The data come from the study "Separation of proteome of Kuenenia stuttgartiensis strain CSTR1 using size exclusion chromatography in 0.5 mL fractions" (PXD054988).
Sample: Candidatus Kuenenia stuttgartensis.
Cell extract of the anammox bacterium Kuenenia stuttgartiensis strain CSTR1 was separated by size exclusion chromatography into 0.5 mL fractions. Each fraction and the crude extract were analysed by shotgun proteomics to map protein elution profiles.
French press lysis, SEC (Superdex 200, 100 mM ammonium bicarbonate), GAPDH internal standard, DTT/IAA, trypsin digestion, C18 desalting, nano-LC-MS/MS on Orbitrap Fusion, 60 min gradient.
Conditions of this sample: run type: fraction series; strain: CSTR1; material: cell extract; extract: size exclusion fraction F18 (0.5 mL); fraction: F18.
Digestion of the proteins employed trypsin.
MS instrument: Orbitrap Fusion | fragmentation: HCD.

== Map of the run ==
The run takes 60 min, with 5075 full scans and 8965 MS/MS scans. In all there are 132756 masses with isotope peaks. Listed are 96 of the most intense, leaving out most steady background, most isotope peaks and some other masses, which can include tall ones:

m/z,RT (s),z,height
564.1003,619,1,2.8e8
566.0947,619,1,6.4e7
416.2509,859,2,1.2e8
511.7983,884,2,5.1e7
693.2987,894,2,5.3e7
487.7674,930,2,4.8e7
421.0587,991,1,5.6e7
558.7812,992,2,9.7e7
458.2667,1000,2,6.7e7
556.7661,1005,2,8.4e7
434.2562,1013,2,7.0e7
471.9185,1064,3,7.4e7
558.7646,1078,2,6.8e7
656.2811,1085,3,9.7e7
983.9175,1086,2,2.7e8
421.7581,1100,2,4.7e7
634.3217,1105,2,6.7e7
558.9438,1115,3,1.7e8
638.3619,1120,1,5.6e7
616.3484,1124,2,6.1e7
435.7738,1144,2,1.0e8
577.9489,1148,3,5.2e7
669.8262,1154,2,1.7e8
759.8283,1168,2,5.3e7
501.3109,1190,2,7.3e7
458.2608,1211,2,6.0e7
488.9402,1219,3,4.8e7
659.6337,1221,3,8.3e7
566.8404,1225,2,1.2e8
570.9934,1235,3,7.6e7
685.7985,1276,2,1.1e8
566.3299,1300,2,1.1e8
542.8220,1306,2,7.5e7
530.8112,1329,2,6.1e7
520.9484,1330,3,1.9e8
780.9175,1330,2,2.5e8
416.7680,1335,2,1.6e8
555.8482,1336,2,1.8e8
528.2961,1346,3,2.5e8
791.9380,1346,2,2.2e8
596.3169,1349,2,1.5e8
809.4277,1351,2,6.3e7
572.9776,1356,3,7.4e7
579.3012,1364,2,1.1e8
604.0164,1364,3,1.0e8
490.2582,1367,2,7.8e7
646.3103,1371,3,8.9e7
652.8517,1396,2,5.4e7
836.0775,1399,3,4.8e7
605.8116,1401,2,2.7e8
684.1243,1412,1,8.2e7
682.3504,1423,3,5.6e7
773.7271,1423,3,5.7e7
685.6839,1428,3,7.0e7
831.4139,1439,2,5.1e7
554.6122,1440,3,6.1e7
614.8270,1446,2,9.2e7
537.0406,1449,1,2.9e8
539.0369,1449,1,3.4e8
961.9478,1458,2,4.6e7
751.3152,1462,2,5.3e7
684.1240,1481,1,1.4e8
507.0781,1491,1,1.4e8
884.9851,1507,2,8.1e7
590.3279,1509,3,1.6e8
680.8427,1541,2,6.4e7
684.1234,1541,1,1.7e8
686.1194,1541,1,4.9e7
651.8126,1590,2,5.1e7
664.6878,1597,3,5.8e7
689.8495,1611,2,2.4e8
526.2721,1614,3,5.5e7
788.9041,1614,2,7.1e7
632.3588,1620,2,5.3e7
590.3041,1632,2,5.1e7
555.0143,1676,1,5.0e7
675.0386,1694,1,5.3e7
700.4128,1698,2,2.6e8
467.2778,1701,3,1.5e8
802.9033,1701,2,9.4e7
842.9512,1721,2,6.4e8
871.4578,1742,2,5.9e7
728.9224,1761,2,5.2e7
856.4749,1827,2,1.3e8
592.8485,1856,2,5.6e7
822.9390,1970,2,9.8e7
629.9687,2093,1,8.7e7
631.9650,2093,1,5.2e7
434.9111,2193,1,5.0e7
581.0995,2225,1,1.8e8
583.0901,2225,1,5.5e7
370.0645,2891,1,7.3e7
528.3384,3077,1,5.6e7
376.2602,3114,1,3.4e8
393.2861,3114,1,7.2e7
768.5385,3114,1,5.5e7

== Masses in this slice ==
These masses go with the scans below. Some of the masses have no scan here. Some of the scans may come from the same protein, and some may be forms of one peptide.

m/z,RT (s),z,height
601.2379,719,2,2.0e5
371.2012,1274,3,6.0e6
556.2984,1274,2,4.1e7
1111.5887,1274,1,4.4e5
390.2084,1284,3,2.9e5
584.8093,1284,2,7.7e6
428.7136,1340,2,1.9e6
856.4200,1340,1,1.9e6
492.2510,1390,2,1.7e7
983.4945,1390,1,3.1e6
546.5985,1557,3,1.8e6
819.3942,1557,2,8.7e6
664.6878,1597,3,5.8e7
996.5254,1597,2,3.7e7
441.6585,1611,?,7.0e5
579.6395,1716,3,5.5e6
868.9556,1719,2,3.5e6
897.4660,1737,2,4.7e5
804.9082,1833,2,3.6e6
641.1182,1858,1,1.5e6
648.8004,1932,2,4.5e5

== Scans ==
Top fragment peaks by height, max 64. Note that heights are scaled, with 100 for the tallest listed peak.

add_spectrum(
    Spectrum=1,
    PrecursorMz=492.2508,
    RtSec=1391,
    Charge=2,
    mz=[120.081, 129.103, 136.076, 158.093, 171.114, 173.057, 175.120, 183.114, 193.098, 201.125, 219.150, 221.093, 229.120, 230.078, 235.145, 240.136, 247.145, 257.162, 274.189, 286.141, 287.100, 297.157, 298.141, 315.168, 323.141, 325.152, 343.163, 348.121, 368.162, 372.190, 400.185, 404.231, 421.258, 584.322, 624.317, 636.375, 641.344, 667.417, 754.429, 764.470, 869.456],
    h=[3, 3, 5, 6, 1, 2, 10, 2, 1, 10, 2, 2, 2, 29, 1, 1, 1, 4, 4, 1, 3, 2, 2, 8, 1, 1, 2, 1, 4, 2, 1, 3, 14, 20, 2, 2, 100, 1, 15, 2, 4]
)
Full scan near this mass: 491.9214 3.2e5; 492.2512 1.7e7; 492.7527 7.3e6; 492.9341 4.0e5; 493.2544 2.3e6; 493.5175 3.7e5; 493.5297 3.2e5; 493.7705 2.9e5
Sequence: GGDLGYFVR
Assignment confidence: 99%
Source protein: peptidylprolyl isomerase (surA, Q1PW67, Kuenenia stuttgartiensis)
Ions assigned:
mz,ion
175.12,y1
274.19,y2
421.26,y3
584.32,y4
641.34,y5
754.43,y6
869.46,y7
230.08,b3
343.16,b4
400.19,b5
158.09,y1-NH3
257.16,y2-NH3
404.23,y3-NH3
624.32,y5-NH3
325.15,b4-H2O
315.17,a4
372.19,a5
171.11,int. LG
173.06,int. GD
193.10,int. GY-CO
201.13,int. DL-CO
219.15,int. FV-CO
221.09,int. GY
229.12,int. DL
247.15,int. FV
286.14,int. GDL
368.16,int. GYF
120.08,immonium F
136.08,immonium Y

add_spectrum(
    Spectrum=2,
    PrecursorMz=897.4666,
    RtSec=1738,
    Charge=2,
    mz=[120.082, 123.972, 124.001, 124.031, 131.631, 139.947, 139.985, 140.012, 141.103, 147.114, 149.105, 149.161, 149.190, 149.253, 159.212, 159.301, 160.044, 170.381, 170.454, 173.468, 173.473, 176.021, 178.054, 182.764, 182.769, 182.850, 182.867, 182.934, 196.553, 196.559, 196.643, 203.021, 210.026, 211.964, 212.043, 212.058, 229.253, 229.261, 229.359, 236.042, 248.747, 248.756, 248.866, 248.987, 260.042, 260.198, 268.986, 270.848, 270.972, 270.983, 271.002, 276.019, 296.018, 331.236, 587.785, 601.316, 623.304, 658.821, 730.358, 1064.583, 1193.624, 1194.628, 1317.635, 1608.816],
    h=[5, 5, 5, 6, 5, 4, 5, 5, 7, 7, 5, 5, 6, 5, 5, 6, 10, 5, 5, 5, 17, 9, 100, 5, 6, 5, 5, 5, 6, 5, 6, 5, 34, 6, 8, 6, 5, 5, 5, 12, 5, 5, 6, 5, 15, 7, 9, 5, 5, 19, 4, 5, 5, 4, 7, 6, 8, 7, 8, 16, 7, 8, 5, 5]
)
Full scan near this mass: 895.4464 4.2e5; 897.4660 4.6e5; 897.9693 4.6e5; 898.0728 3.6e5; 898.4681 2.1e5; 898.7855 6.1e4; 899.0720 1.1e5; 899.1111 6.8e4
Sequence: K(cam)GQMVEPFAEAAFALK
Assignment confidence: 25%
Close rivals: (cam)-KGQMVEPFAEAAFALK (prob. 25%); KGQM(cam)VEPFAEAAFALK (prob. 25%)
The site of the modification is ambiguous.
Source protein: peptidylprolyl isomerase (surA, Q1PW67, Kuenenia stuttgartiensis), if the peptide is right
Ions assigned (first sequence):
mz,ion
147.11,y1
260.20,y2
331.24,y3
1064.58,y10
1193.62,y11
1608.82,y15
601.32,b5
730.36,b6
587.79,b10 2+
623.30,b11 2+
658.82,b12 2+
120.08,immonium F
1194.63,y11 13C

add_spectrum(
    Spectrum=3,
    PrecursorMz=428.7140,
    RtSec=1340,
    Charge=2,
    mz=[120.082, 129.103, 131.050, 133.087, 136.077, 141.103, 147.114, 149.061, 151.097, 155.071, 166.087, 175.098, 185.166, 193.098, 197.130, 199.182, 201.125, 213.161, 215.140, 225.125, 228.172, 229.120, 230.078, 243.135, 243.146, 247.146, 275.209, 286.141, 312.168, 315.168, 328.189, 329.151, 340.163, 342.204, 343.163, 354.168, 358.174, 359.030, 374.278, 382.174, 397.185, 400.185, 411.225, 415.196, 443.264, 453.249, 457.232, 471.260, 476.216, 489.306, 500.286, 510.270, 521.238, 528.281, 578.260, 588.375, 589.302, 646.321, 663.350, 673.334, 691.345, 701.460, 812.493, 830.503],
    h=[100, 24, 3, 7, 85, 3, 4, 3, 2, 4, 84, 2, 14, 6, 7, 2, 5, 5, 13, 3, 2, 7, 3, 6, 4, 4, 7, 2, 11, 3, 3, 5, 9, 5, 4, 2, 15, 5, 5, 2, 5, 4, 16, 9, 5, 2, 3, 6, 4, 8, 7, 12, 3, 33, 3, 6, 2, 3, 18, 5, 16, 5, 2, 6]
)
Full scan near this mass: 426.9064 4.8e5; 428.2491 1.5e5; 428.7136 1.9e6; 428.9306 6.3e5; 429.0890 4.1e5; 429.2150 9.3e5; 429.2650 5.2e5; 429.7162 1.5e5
Sequence: KGGDLGYF
Assignment confidence: 98%
Source protein: peptidylprolyl isomerase (surA, Q1PW67, Kuenenia stuttgartiensis)
Ions assigned:
mz,ion
166.09,y1
329.15,y2
243.15,b3
358.17,b4
471.26,b5
528.28,b6
691.35,b7
340.16,b4-H2O
453.25,b5-H2O
510.27,b6-H2O
673.33,b7-H2O
443.26,a5
500.29,a6
663.35,a7
201.13,int. DL-CO
229.12,int. DL
230.08,int. GGD
286.14,int. GDL
343.16,int. GGDL
120.08,immonium F
136.08,immonium Y

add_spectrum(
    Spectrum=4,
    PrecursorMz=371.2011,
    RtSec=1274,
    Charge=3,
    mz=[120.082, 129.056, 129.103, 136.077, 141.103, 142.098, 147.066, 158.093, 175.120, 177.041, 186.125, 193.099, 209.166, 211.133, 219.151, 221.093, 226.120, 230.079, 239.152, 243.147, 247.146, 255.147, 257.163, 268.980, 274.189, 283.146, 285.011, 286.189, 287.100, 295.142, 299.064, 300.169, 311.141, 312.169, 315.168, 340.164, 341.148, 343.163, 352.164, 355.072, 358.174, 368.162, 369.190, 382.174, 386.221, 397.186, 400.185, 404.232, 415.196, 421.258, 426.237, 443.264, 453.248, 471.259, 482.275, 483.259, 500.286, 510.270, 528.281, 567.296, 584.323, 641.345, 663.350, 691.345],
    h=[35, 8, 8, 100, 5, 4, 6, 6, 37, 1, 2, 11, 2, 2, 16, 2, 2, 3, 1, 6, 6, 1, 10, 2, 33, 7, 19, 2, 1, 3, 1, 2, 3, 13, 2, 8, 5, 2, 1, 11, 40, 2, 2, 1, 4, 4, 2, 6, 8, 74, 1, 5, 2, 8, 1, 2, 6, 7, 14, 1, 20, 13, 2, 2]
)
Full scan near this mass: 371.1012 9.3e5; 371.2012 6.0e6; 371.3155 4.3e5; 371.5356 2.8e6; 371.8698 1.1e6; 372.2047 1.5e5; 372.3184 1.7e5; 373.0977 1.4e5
Relative to scan 1, this peptide measures about 128.09 Da heavier. Shared peaks include that scan's y1, y2, y3, y4 and y5. Moved by the same mass: that scan's b3 to 358.17 (b4 here), b4 to 471.26 (b5 here), b5 to 528.28 (b6 here).
Sequence: KGGDLGYFVR
Assignment confidence: 99%
Source protein: peptidylprolyl isomerase (surA, Q1PW67, Kuenenia stuttgartiensis)
Ions assigned:
mz,ion
175.12,y1
274.19,y2
421.26,y3
211.13,y3 2+
584.32,y4
641.35,y5
186.13,b2
243.15,b3
358.17,b4
471.26,b5
528.28,b6
691.35,b7
158.09,y1-NH3
257.16,y2-NH3
404.23,y3-NH3
567.30,y4-NH3
226.12,b3-NH3
340.16,b4-H2O
341.15,b4-NH3
453.25,b5-H2O
510.27,b6-H2O
443.26,a5
500.29,a6
663.35,a7
193.10,int. GY-CO
219.15,int. FV-CO
221.09,int. GY
230.08,int. GGD
247.15,int. FV
283.15,int. YF-CO
311.14,int. YF
343.16,int. GGDL
368.16,int. GYF
120.08,immonium F
136.08,immonium Y

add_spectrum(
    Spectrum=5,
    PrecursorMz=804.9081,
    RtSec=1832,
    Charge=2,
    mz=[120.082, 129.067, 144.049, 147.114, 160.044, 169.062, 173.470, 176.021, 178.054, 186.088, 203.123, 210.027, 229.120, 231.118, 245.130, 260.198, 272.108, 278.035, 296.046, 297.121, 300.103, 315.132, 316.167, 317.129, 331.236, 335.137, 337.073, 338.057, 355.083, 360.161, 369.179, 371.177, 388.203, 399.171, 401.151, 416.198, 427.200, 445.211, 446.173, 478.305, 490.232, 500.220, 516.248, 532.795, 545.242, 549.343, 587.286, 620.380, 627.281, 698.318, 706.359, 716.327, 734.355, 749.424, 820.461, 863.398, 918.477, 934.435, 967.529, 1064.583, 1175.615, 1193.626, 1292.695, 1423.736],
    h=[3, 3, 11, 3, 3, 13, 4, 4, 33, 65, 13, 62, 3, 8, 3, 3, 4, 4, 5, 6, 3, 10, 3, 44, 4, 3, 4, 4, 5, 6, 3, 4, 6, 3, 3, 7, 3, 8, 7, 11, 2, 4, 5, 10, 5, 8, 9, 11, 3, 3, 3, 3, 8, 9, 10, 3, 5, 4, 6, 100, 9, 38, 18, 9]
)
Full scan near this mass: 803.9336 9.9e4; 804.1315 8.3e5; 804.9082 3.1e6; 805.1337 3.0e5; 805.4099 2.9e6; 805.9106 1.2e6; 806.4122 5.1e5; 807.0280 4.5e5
Sequence: GQMVEPFAEAAFALK
Assignment confidence: 99%
Source protein: peptidylprolyl isomerase (surA, Q1PW67, Kuenenia stuttgartiensis)
Ions assigned:
mz,ion
147.11,y1
260.20,y2
331.24,y3
478.31,y4
549.34,y5
620.38,y6
749.42,y7
820.46,y8
967.53,y9
1064.58,y10
532.80,y10 2+
1193.63,y11
1292.70,y12
1423.74,y13
186.09,b2
317.13,b3
416.20,b4
545.24,b5
1175.62,y11-H2O
169.06,b2-NH3
300.10,b3-NH3
399.17,b4-NH3
388.20,a4
203.12,int. MV-CO
229.12,int. VE
231.12,int. MV
245.13,int. PF
316.17,int. PFA
360.16,int. MVE
445.21,int. EPFA
516.25,int. PFAEA
587.29,int. PFAEAA
120.08,immonium F

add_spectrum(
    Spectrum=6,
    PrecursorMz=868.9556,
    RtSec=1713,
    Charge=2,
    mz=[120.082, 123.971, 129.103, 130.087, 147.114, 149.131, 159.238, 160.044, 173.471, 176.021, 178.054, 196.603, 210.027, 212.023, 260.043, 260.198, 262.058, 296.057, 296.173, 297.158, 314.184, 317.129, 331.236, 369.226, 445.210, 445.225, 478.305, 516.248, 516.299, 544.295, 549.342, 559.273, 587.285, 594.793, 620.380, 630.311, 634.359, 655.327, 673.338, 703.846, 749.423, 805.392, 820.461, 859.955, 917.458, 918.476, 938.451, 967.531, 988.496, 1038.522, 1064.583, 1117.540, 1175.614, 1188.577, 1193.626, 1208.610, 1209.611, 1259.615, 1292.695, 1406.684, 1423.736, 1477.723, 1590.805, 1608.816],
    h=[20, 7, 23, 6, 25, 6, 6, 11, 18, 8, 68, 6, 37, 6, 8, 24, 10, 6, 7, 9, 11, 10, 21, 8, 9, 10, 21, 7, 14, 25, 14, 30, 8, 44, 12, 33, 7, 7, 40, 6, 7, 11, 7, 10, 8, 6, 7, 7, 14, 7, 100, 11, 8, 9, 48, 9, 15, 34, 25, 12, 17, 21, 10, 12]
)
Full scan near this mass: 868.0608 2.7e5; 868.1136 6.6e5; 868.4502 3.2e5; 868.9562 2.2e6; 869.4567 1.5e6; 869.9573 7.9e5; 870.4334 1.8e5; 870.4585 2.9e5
Compared with scan 5, the neutral mass is about 128.10 Da heavier. Recurring here: that scan's y6, y7, y8, y9, y10, y11, y12 and y13. Moved by the same mass: scan 5's b2 to 314.18 (b3 here), b3 to 445.23 (b4 here), b4 to 544.30 (b5 here), b5 to 673.34 (b6 here).
Sequence: KGQMVEPFAEAAFALK
Assignment confidence: 99%
Source protein: peptidylprolyl isomerase (surA, Q1PW67, Kuenenia stuttgartiensis)
Ions assigned:
mz,ion
147.11,y1
260.20,y2
331.24,y3
478.31,y4
549.34,y5
620.38,y6
749.42,y7
820.46,y8
967.53,y9
1064.58,y10
1193.63,y11
1292.70,y12
1423.74,y13
1608.82,y15
314.18,b3
445.23,b4
544.30,b5
673.34,b6
917.46,b8
988.50,b9
1117.54,b10
559.27,b10 2+
1188.58,b11
594.79,b11 2+
1259.62,b12
630.31,b12 2+
1406.68,b13
703.85,b13 2+
1477.72,b14
1590.81,b15
129.10,y1-H2O
130.09,y1-NH3
1175.61,y11-H2O
296.17,b3-H2O
297.16,b3-NH3
655.33,b6-H2O
516.30,a5
859.96,precursor-H2O 2+
317.13,int. GQM
445.21,int. EPFA
516.25,int. PFAEA
587.29,int. PFAEAA
120.08,immonium F

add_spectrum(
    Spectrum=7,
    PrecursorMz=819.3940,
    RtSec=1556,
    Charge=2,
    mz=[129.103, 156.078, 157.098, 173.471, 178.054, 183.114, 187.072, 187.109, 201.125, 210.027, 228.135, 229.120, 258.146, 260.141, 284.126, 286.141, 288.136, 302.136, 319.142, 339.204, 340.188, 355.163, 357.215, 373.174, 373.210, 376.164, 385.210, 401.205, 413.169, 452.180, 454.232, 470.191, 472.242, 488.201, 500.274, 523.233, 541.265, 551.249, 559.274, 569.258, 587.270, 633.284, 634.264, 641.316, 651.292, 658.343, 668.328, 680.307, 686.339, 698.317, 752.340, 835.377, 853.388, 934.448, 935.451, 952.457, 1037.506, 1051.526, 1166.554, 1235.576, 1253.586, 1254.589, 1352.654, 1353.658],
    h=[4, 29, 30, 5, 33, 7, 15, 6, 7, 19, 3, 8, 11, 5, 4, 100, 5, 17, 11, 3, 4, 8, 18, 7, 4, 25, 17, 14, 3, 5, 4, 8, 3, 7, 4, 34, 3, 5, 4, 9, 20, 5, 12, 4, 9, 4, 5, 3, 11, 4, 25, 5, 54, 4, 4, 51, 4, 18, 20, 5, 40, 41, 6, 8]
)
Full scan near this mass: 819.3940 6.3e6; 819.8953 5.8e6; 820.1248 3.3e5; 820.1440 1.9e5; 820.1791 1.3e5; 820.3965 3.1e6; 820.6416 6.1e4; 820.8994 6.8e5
Sequence: VGEVSDVVTTQFGYH
Assignment confidence: 99%
Source protein: peptidylprolyl isomerase (surA, Q1PW67, Kuenenia stuttgartiensis)
Ions assigned:
mz,ion
156.08,y1
319.14,y2
376.16,y3
523.23,y4
651.29,y5
752.34,y6
853.39,y7
952.46,y8
1051.53,y9
1166.55,y10
1253.59,y11
1352.65,y12
157.10,b2
286.14,b3
385.21,b4
472.24,b5
587.27,b6
686.34,b7
634.26,y5-NH3
835.38,y7-H2O
934.45,y8-H2O
1235.58,y11-H2O
454.23,b5-H2O
569.26,b6-H2O
668.33,b7-H2O
129.10,a2
258.15,a3
357.22,a4
559.27,a6
658.34,a7
183.11,int. VT-H2O
187.07,int. GE
187.11,int. VS
201.13,int. VT
229.12,int. EV
284.13,int. VSD-H2O
302.14,int. VSD
373.17,int. GEVS
401.21,int. VSDV
935.45,y8-H2O 13C
1254.59,y11 13C
1353.66,y12 13C

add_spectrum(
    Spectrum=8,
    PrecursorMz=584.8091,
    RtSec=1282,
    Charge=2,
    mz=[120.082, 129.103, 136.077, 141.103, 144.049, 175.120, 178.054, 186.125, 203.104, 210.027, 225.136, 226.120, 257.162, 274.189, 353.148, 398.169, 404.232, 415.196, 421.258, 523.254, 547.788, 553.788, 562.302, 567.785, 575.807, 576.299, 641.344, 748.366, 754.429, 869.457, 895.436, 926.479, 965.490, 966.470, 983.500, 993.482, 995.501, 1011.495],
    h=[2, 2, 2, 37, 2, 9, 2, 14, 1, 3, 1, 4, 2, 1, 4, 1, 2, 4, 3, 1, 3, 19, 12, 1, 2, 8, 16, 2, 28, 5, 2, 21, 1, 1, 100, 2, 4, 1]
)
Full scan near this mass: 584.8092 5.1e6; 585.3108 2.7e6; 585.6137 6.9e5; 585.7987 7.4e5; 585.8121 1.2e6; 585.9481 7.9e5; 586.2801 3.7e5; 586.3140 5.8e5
Compared with scan 4, the neutral mass is about 57.02 Da heavier. Recurring here: scan 4's y1, y2, y3 and y5. Shifted by that mass: scan 4's b4 to 415.20, b7 to 748.37.
Sequence: (cam)-KGGDLGYFVR
Assignment confidence: 85%
Source protein: peptidylprolyl isomerase (surA, Q1PW67, Kuenenia stuttgartiensis)
Ions assigned:
mz,ion
175.12,y1
274.19,y2
421.26,y3
641.34,y5
754.43,y6
869.46,y7
926.48,y8
983.50,y9
186.13,b1
415.20,b4
748.37,b7
895.44,b8
257.16,y2-NH3
404.23,y3-NH3
965.49,y9-H2O
966.47,y9-NH3
225.14,b2-H2O
226.12,b2-NH3
398.17,b4-NH3
575.81,precursor-H2O 2+
576.30,precursor-NH3 2+
120.08,immonium F
136.08,immonium Y

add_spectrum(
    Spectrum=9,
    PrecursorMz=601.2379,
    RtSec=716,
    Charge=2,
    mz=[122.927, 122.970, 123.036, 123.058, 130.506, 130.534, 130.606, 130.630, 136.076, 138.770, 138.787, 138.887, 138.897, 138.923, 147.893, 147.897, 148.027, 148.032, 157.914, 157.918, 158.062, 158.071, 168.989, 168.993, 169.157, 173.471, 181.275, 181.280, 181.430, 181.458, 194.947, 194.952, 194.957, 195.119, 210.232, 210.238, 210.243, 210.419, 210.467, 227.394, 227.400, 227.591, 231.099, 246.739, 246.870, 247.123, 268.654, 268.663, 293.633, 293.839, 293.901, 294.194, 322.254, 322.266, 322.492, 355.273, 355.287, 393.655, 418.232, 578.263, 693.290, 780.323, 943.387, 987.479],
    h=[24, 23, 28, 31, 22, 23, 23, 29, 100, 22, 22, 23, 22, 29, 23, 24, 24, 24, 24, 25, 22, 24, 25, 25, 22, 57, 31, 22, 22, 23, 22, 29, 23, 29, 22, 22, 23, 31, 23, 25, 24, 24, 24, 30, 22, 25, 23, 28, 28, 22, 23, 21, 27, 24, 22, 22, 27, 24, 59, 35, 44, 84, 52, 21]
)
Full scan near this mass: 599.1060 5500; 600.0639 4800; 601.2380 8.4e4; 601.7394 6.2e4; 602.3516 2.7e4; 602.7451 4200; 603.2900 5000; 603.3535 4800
Sequence: EEYSDC(cam)PSSK
Assignment confidence: 99%
Source protein: peptidylprolyl isomerase (surA, Q1PW67, Kuenenia stuttgartiensis)
Ions assigned:
mz,ion
418.23,y4
578.26,y5
693.29,y6
780.32,y7
943.39,y8
231.10,a2
136.08,immonium Y

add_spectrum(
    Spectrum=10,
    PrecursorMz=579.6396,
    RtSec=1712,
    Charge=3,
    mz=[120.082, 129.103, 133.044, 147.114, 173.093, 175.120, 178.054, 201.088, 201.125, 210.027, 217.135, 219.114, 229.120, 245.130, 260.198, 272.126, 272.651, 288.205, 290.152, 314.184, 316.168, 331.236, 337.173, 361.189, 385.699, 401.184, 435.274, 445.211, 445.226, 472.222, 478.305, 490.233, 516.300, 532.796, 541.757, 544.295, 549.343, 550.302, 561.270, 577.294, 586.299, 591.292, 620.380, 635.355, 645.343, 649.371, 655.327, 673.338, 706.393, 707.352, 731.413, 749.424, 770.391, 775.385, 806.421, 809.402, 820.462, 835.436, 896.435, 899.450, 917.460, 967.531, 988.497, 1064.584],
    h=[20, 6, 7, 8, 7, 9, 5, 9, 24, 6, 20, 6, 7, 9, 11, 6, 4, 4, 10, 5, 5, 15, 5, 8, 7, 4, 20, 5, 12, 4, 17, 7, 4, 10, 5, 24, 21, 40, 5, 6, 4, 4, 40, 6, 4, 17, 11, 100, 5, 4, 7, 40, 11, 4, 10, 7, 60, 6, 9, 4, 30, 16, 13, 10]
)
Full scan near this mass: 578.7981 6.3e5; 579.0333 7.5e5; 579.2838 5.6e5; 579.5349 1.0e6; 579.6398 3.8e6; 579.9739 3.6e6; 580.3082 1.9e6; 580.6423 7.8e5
The same neutral mass as scan 6, in a different charge state and at about the same time. Recurring here: that scan's y3, y4, y5, y6, y7, y8, y9 and y10.
Sequence: KGQMVEPFAEAAFALK
Assignment confidence: 99%
Source protein: peptidylprolyl isomerase (surA, Q1PW67, Kuenenia stuttgartiensis)
Ions assigned:
mz,ion
147.11,y1
260.20,y2
331.24,y3
478.31,y4
549.34,y5
620.38,y6
749.42,y7
820.46,y8
967.53,y9
1064.58,y10
532.80,y10 2+
314.18,b3
445.23,b4
544.30,b5
272.65,b5 2+
673.34,b6
337.17,b6 2+
770.39,b7
385.70,b7 2+
917.46,b8
988.50,b9
129.10,y1-H2O
731.41,y7-H2O
655.33,b6-H2O
899.45,b8-H2O
516.30,a5
645.34,a6
173.09,int. AE-CO
201.09,int. AE
201.13,int. VE-CO
217.14,int. PF-CO
219.11,int. FA
229.12,int. VE
245.13,int. PF
272.13,int. AEA
290.15,int. AAF
316.17,int. PFA
361.19,int. AAFA
445.21,int. EPFA
120.08,immonium F

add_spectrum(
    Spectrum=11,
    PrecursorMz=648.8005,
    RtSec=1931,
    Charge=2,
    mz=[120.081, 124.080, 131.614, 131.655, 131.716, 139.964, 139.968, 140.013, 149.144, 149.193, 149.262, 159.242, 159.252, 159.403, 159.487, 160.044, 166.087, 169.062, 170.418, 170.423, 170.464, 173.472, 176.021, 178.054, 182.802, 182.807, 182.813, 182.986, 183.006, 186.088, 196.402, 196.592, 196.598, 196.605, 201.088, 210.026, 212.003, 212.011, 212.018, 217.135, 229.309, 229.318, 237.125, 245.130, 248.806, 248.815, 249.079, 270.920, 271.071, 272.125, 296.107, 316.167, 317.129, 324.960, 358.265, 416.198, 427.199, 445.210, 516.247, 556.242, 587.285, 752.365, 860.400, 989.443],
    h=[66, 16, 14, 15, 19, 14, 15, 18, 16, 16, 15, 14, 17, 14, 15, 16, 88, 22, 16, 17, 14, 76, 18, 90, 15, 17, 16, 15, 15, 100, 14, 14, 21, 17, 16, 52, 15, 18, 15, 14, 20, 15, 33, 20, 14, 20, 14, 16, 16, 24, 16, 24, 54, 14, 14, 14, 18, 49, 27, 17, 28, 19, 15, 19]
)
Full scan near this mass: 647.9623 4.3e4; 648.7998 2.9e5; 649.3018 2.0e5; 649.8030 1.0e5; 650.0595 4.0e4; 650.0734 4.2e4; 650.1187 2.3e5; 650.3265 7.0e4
Compared with scan 5, the neutral mass is about 312.22 Da lighter. Shared peaks include scan 5's b2, b3 and b4. Moved by the same mass: scan 5's y4 to 166.09 (y1 here), y5 to 237.13 (y2 here), y10 to 752.37 (y7 here).
Sequence: GQMVEPFAEAAF
Assignment confidence: 99%
Source protein: peptidylprolyl isomerase (surA, Q1PW67, Kuenenia stuttgartiensis)
Ions assigned:
mz,ion
166.09,y1
237.13,y2
752.37,y7
186.09,b2
317.13,b3
416.20,b4
860.40,b8
989.44,b9
169.06,b2-NH3
272.13,int. AEA
316.17,int. PFA
445.21,int. EPFA
516.25,int. PFAEA
587.29,int. PFAEAA
120.08,immonium F

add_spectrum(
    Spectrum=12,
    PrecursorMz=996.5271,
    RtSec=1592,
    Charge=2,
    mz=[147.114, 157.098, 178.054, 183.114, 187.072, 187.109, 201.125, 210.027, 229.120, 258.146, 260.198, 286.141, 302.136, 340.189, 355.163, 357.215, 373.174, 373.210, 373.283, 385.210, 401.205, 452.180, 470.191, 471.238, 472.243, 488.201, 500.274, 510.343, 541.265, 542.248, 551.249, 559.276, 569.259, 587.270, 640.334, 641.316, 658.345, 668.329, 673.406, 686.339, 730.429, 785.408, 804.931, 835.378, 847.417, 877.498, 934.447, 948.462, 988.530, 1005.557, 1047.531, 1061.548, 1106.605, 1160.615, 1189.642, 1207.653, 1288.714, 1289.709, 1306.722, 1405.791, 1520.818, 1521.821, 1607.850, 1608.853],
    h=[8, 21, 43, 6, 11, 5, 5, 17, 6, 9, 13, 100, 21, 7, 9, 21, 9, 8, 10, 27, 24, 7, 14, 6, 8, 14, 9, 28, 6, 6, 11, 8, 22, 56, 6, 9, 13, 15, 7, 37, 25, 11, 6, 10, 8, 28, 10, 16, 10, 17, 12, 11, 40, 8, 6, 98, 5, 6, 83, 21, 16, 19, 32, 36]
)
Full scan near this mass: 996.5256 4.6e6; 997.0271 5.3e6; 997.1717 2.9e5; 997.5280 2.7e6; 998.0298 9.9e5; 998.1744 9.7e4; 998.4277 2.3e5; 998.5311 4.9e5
Relative to scan 7, this peptide measures about 354.27 Da heavier. Shared peaks include scan 7's b2, b3, b4, b5, b6 and b7. Shifted by that mass: that scan's y1 to 510.34 (y4 here), y2 to 673.41 (y5 here), y3 to 730.43 (y6 here), y4 to 877.50 (y7 here), y5 to 1005.56 (y8 here).
Sequence: VGEVSDVVTTQFGYHIIK
Assignment confidence: 99%
Source protein: peptidylprolyl isomerase (surA, Q1PW67, Kuenenia stuttgartiensis)
Ions assigned:
mz,ion
147.11,y1
260.20,y2
373.28,y3
510.34,y4
673.41,y5
730.43,y6
877.50,y7
1005.56,y8
1106.61,y9
1207.65,y10
1306.72,y11
1405.79,y12
1520.82,y13
1607.85,y14
157.10,b2
286.14,b3
385.21,b4
472.24,b5
587.27,b6
686.34,b7
785.41,b8
988.53,y8-NH3
1189.64,y10-H2O
1288.71,y11-H2O
569.26,b6-H2O
668.33,b7-H2O
258.15,a3
357.22,a4
559.28,a6
658.35,a7
183.11,int. VT-H2O
187.07,int. GE
187.11,int. VS
201.13,int. VT
229.12,int. EV
302.14,int. VSD
373.17,int. GEVS
401.21,int. VSDV
471.24,int. GYHI
1289.71,y11-H2O 13C
1521.82,y13 13C
1608.85,y14 13C

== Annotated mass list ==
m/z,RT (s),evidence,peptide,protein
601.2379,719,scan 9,EEYSDC(cam)PSSK,surA
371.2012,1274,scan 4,KGGDLGYFVR,surA
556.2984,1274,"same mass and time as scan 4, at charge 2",KGGDLGYFVR,surA
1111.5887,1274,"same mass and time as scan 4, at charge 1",KGGDLGYFVR,surA
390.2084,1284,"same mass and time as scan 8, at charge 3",(cam)-KGGDLGYFVR,surA
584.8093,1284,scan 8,(cam)-KGGDLGYFVR,surA
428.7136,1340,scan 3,KGGDLGYF,surA
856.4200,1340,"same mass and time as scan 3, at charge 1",KGGDLGYF,surA
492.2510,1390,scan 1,GGDLGYFVR,surA
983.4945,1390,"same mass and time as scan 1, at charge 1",GGDLGYFVR,surA
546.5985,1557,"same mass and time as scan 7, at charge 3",VGEVSDVVTTQFGYH,surA
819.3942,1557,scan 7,VGEVSDVVTTQFGYH,surA
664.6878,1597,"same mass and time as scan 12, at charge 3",VGEVSDVVTTQFGYHIIK,surA
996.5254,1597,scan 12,VGEVSDVVTTQFGYHIIK,surA
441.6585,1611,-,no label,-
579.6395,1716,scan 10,KGQMVEPFAEAAFALK,surA
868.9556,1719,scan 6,KGQMVEPFAEAAFALK,surA
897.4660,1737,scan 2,K(cam)GQMVEPFAEAAFALK (only a guess),"surA, if the peptide is right"
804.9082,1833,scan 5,GQMVEPFAEAAFALK,surA
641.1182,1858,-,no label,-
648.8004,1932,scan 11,GQMVEPFAEAAF,surA

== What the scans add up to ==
- Scans 1, 3, 4, 5, 6, 7, 8, 9, 10, 11 and 12: 9 peptides of peptidylprolyl isomerase (surA, Q1PW67, Kuenenia stuttgartiensis). These scans cover residues 236-289 of its 333 residues. Scan 2 may belong here too.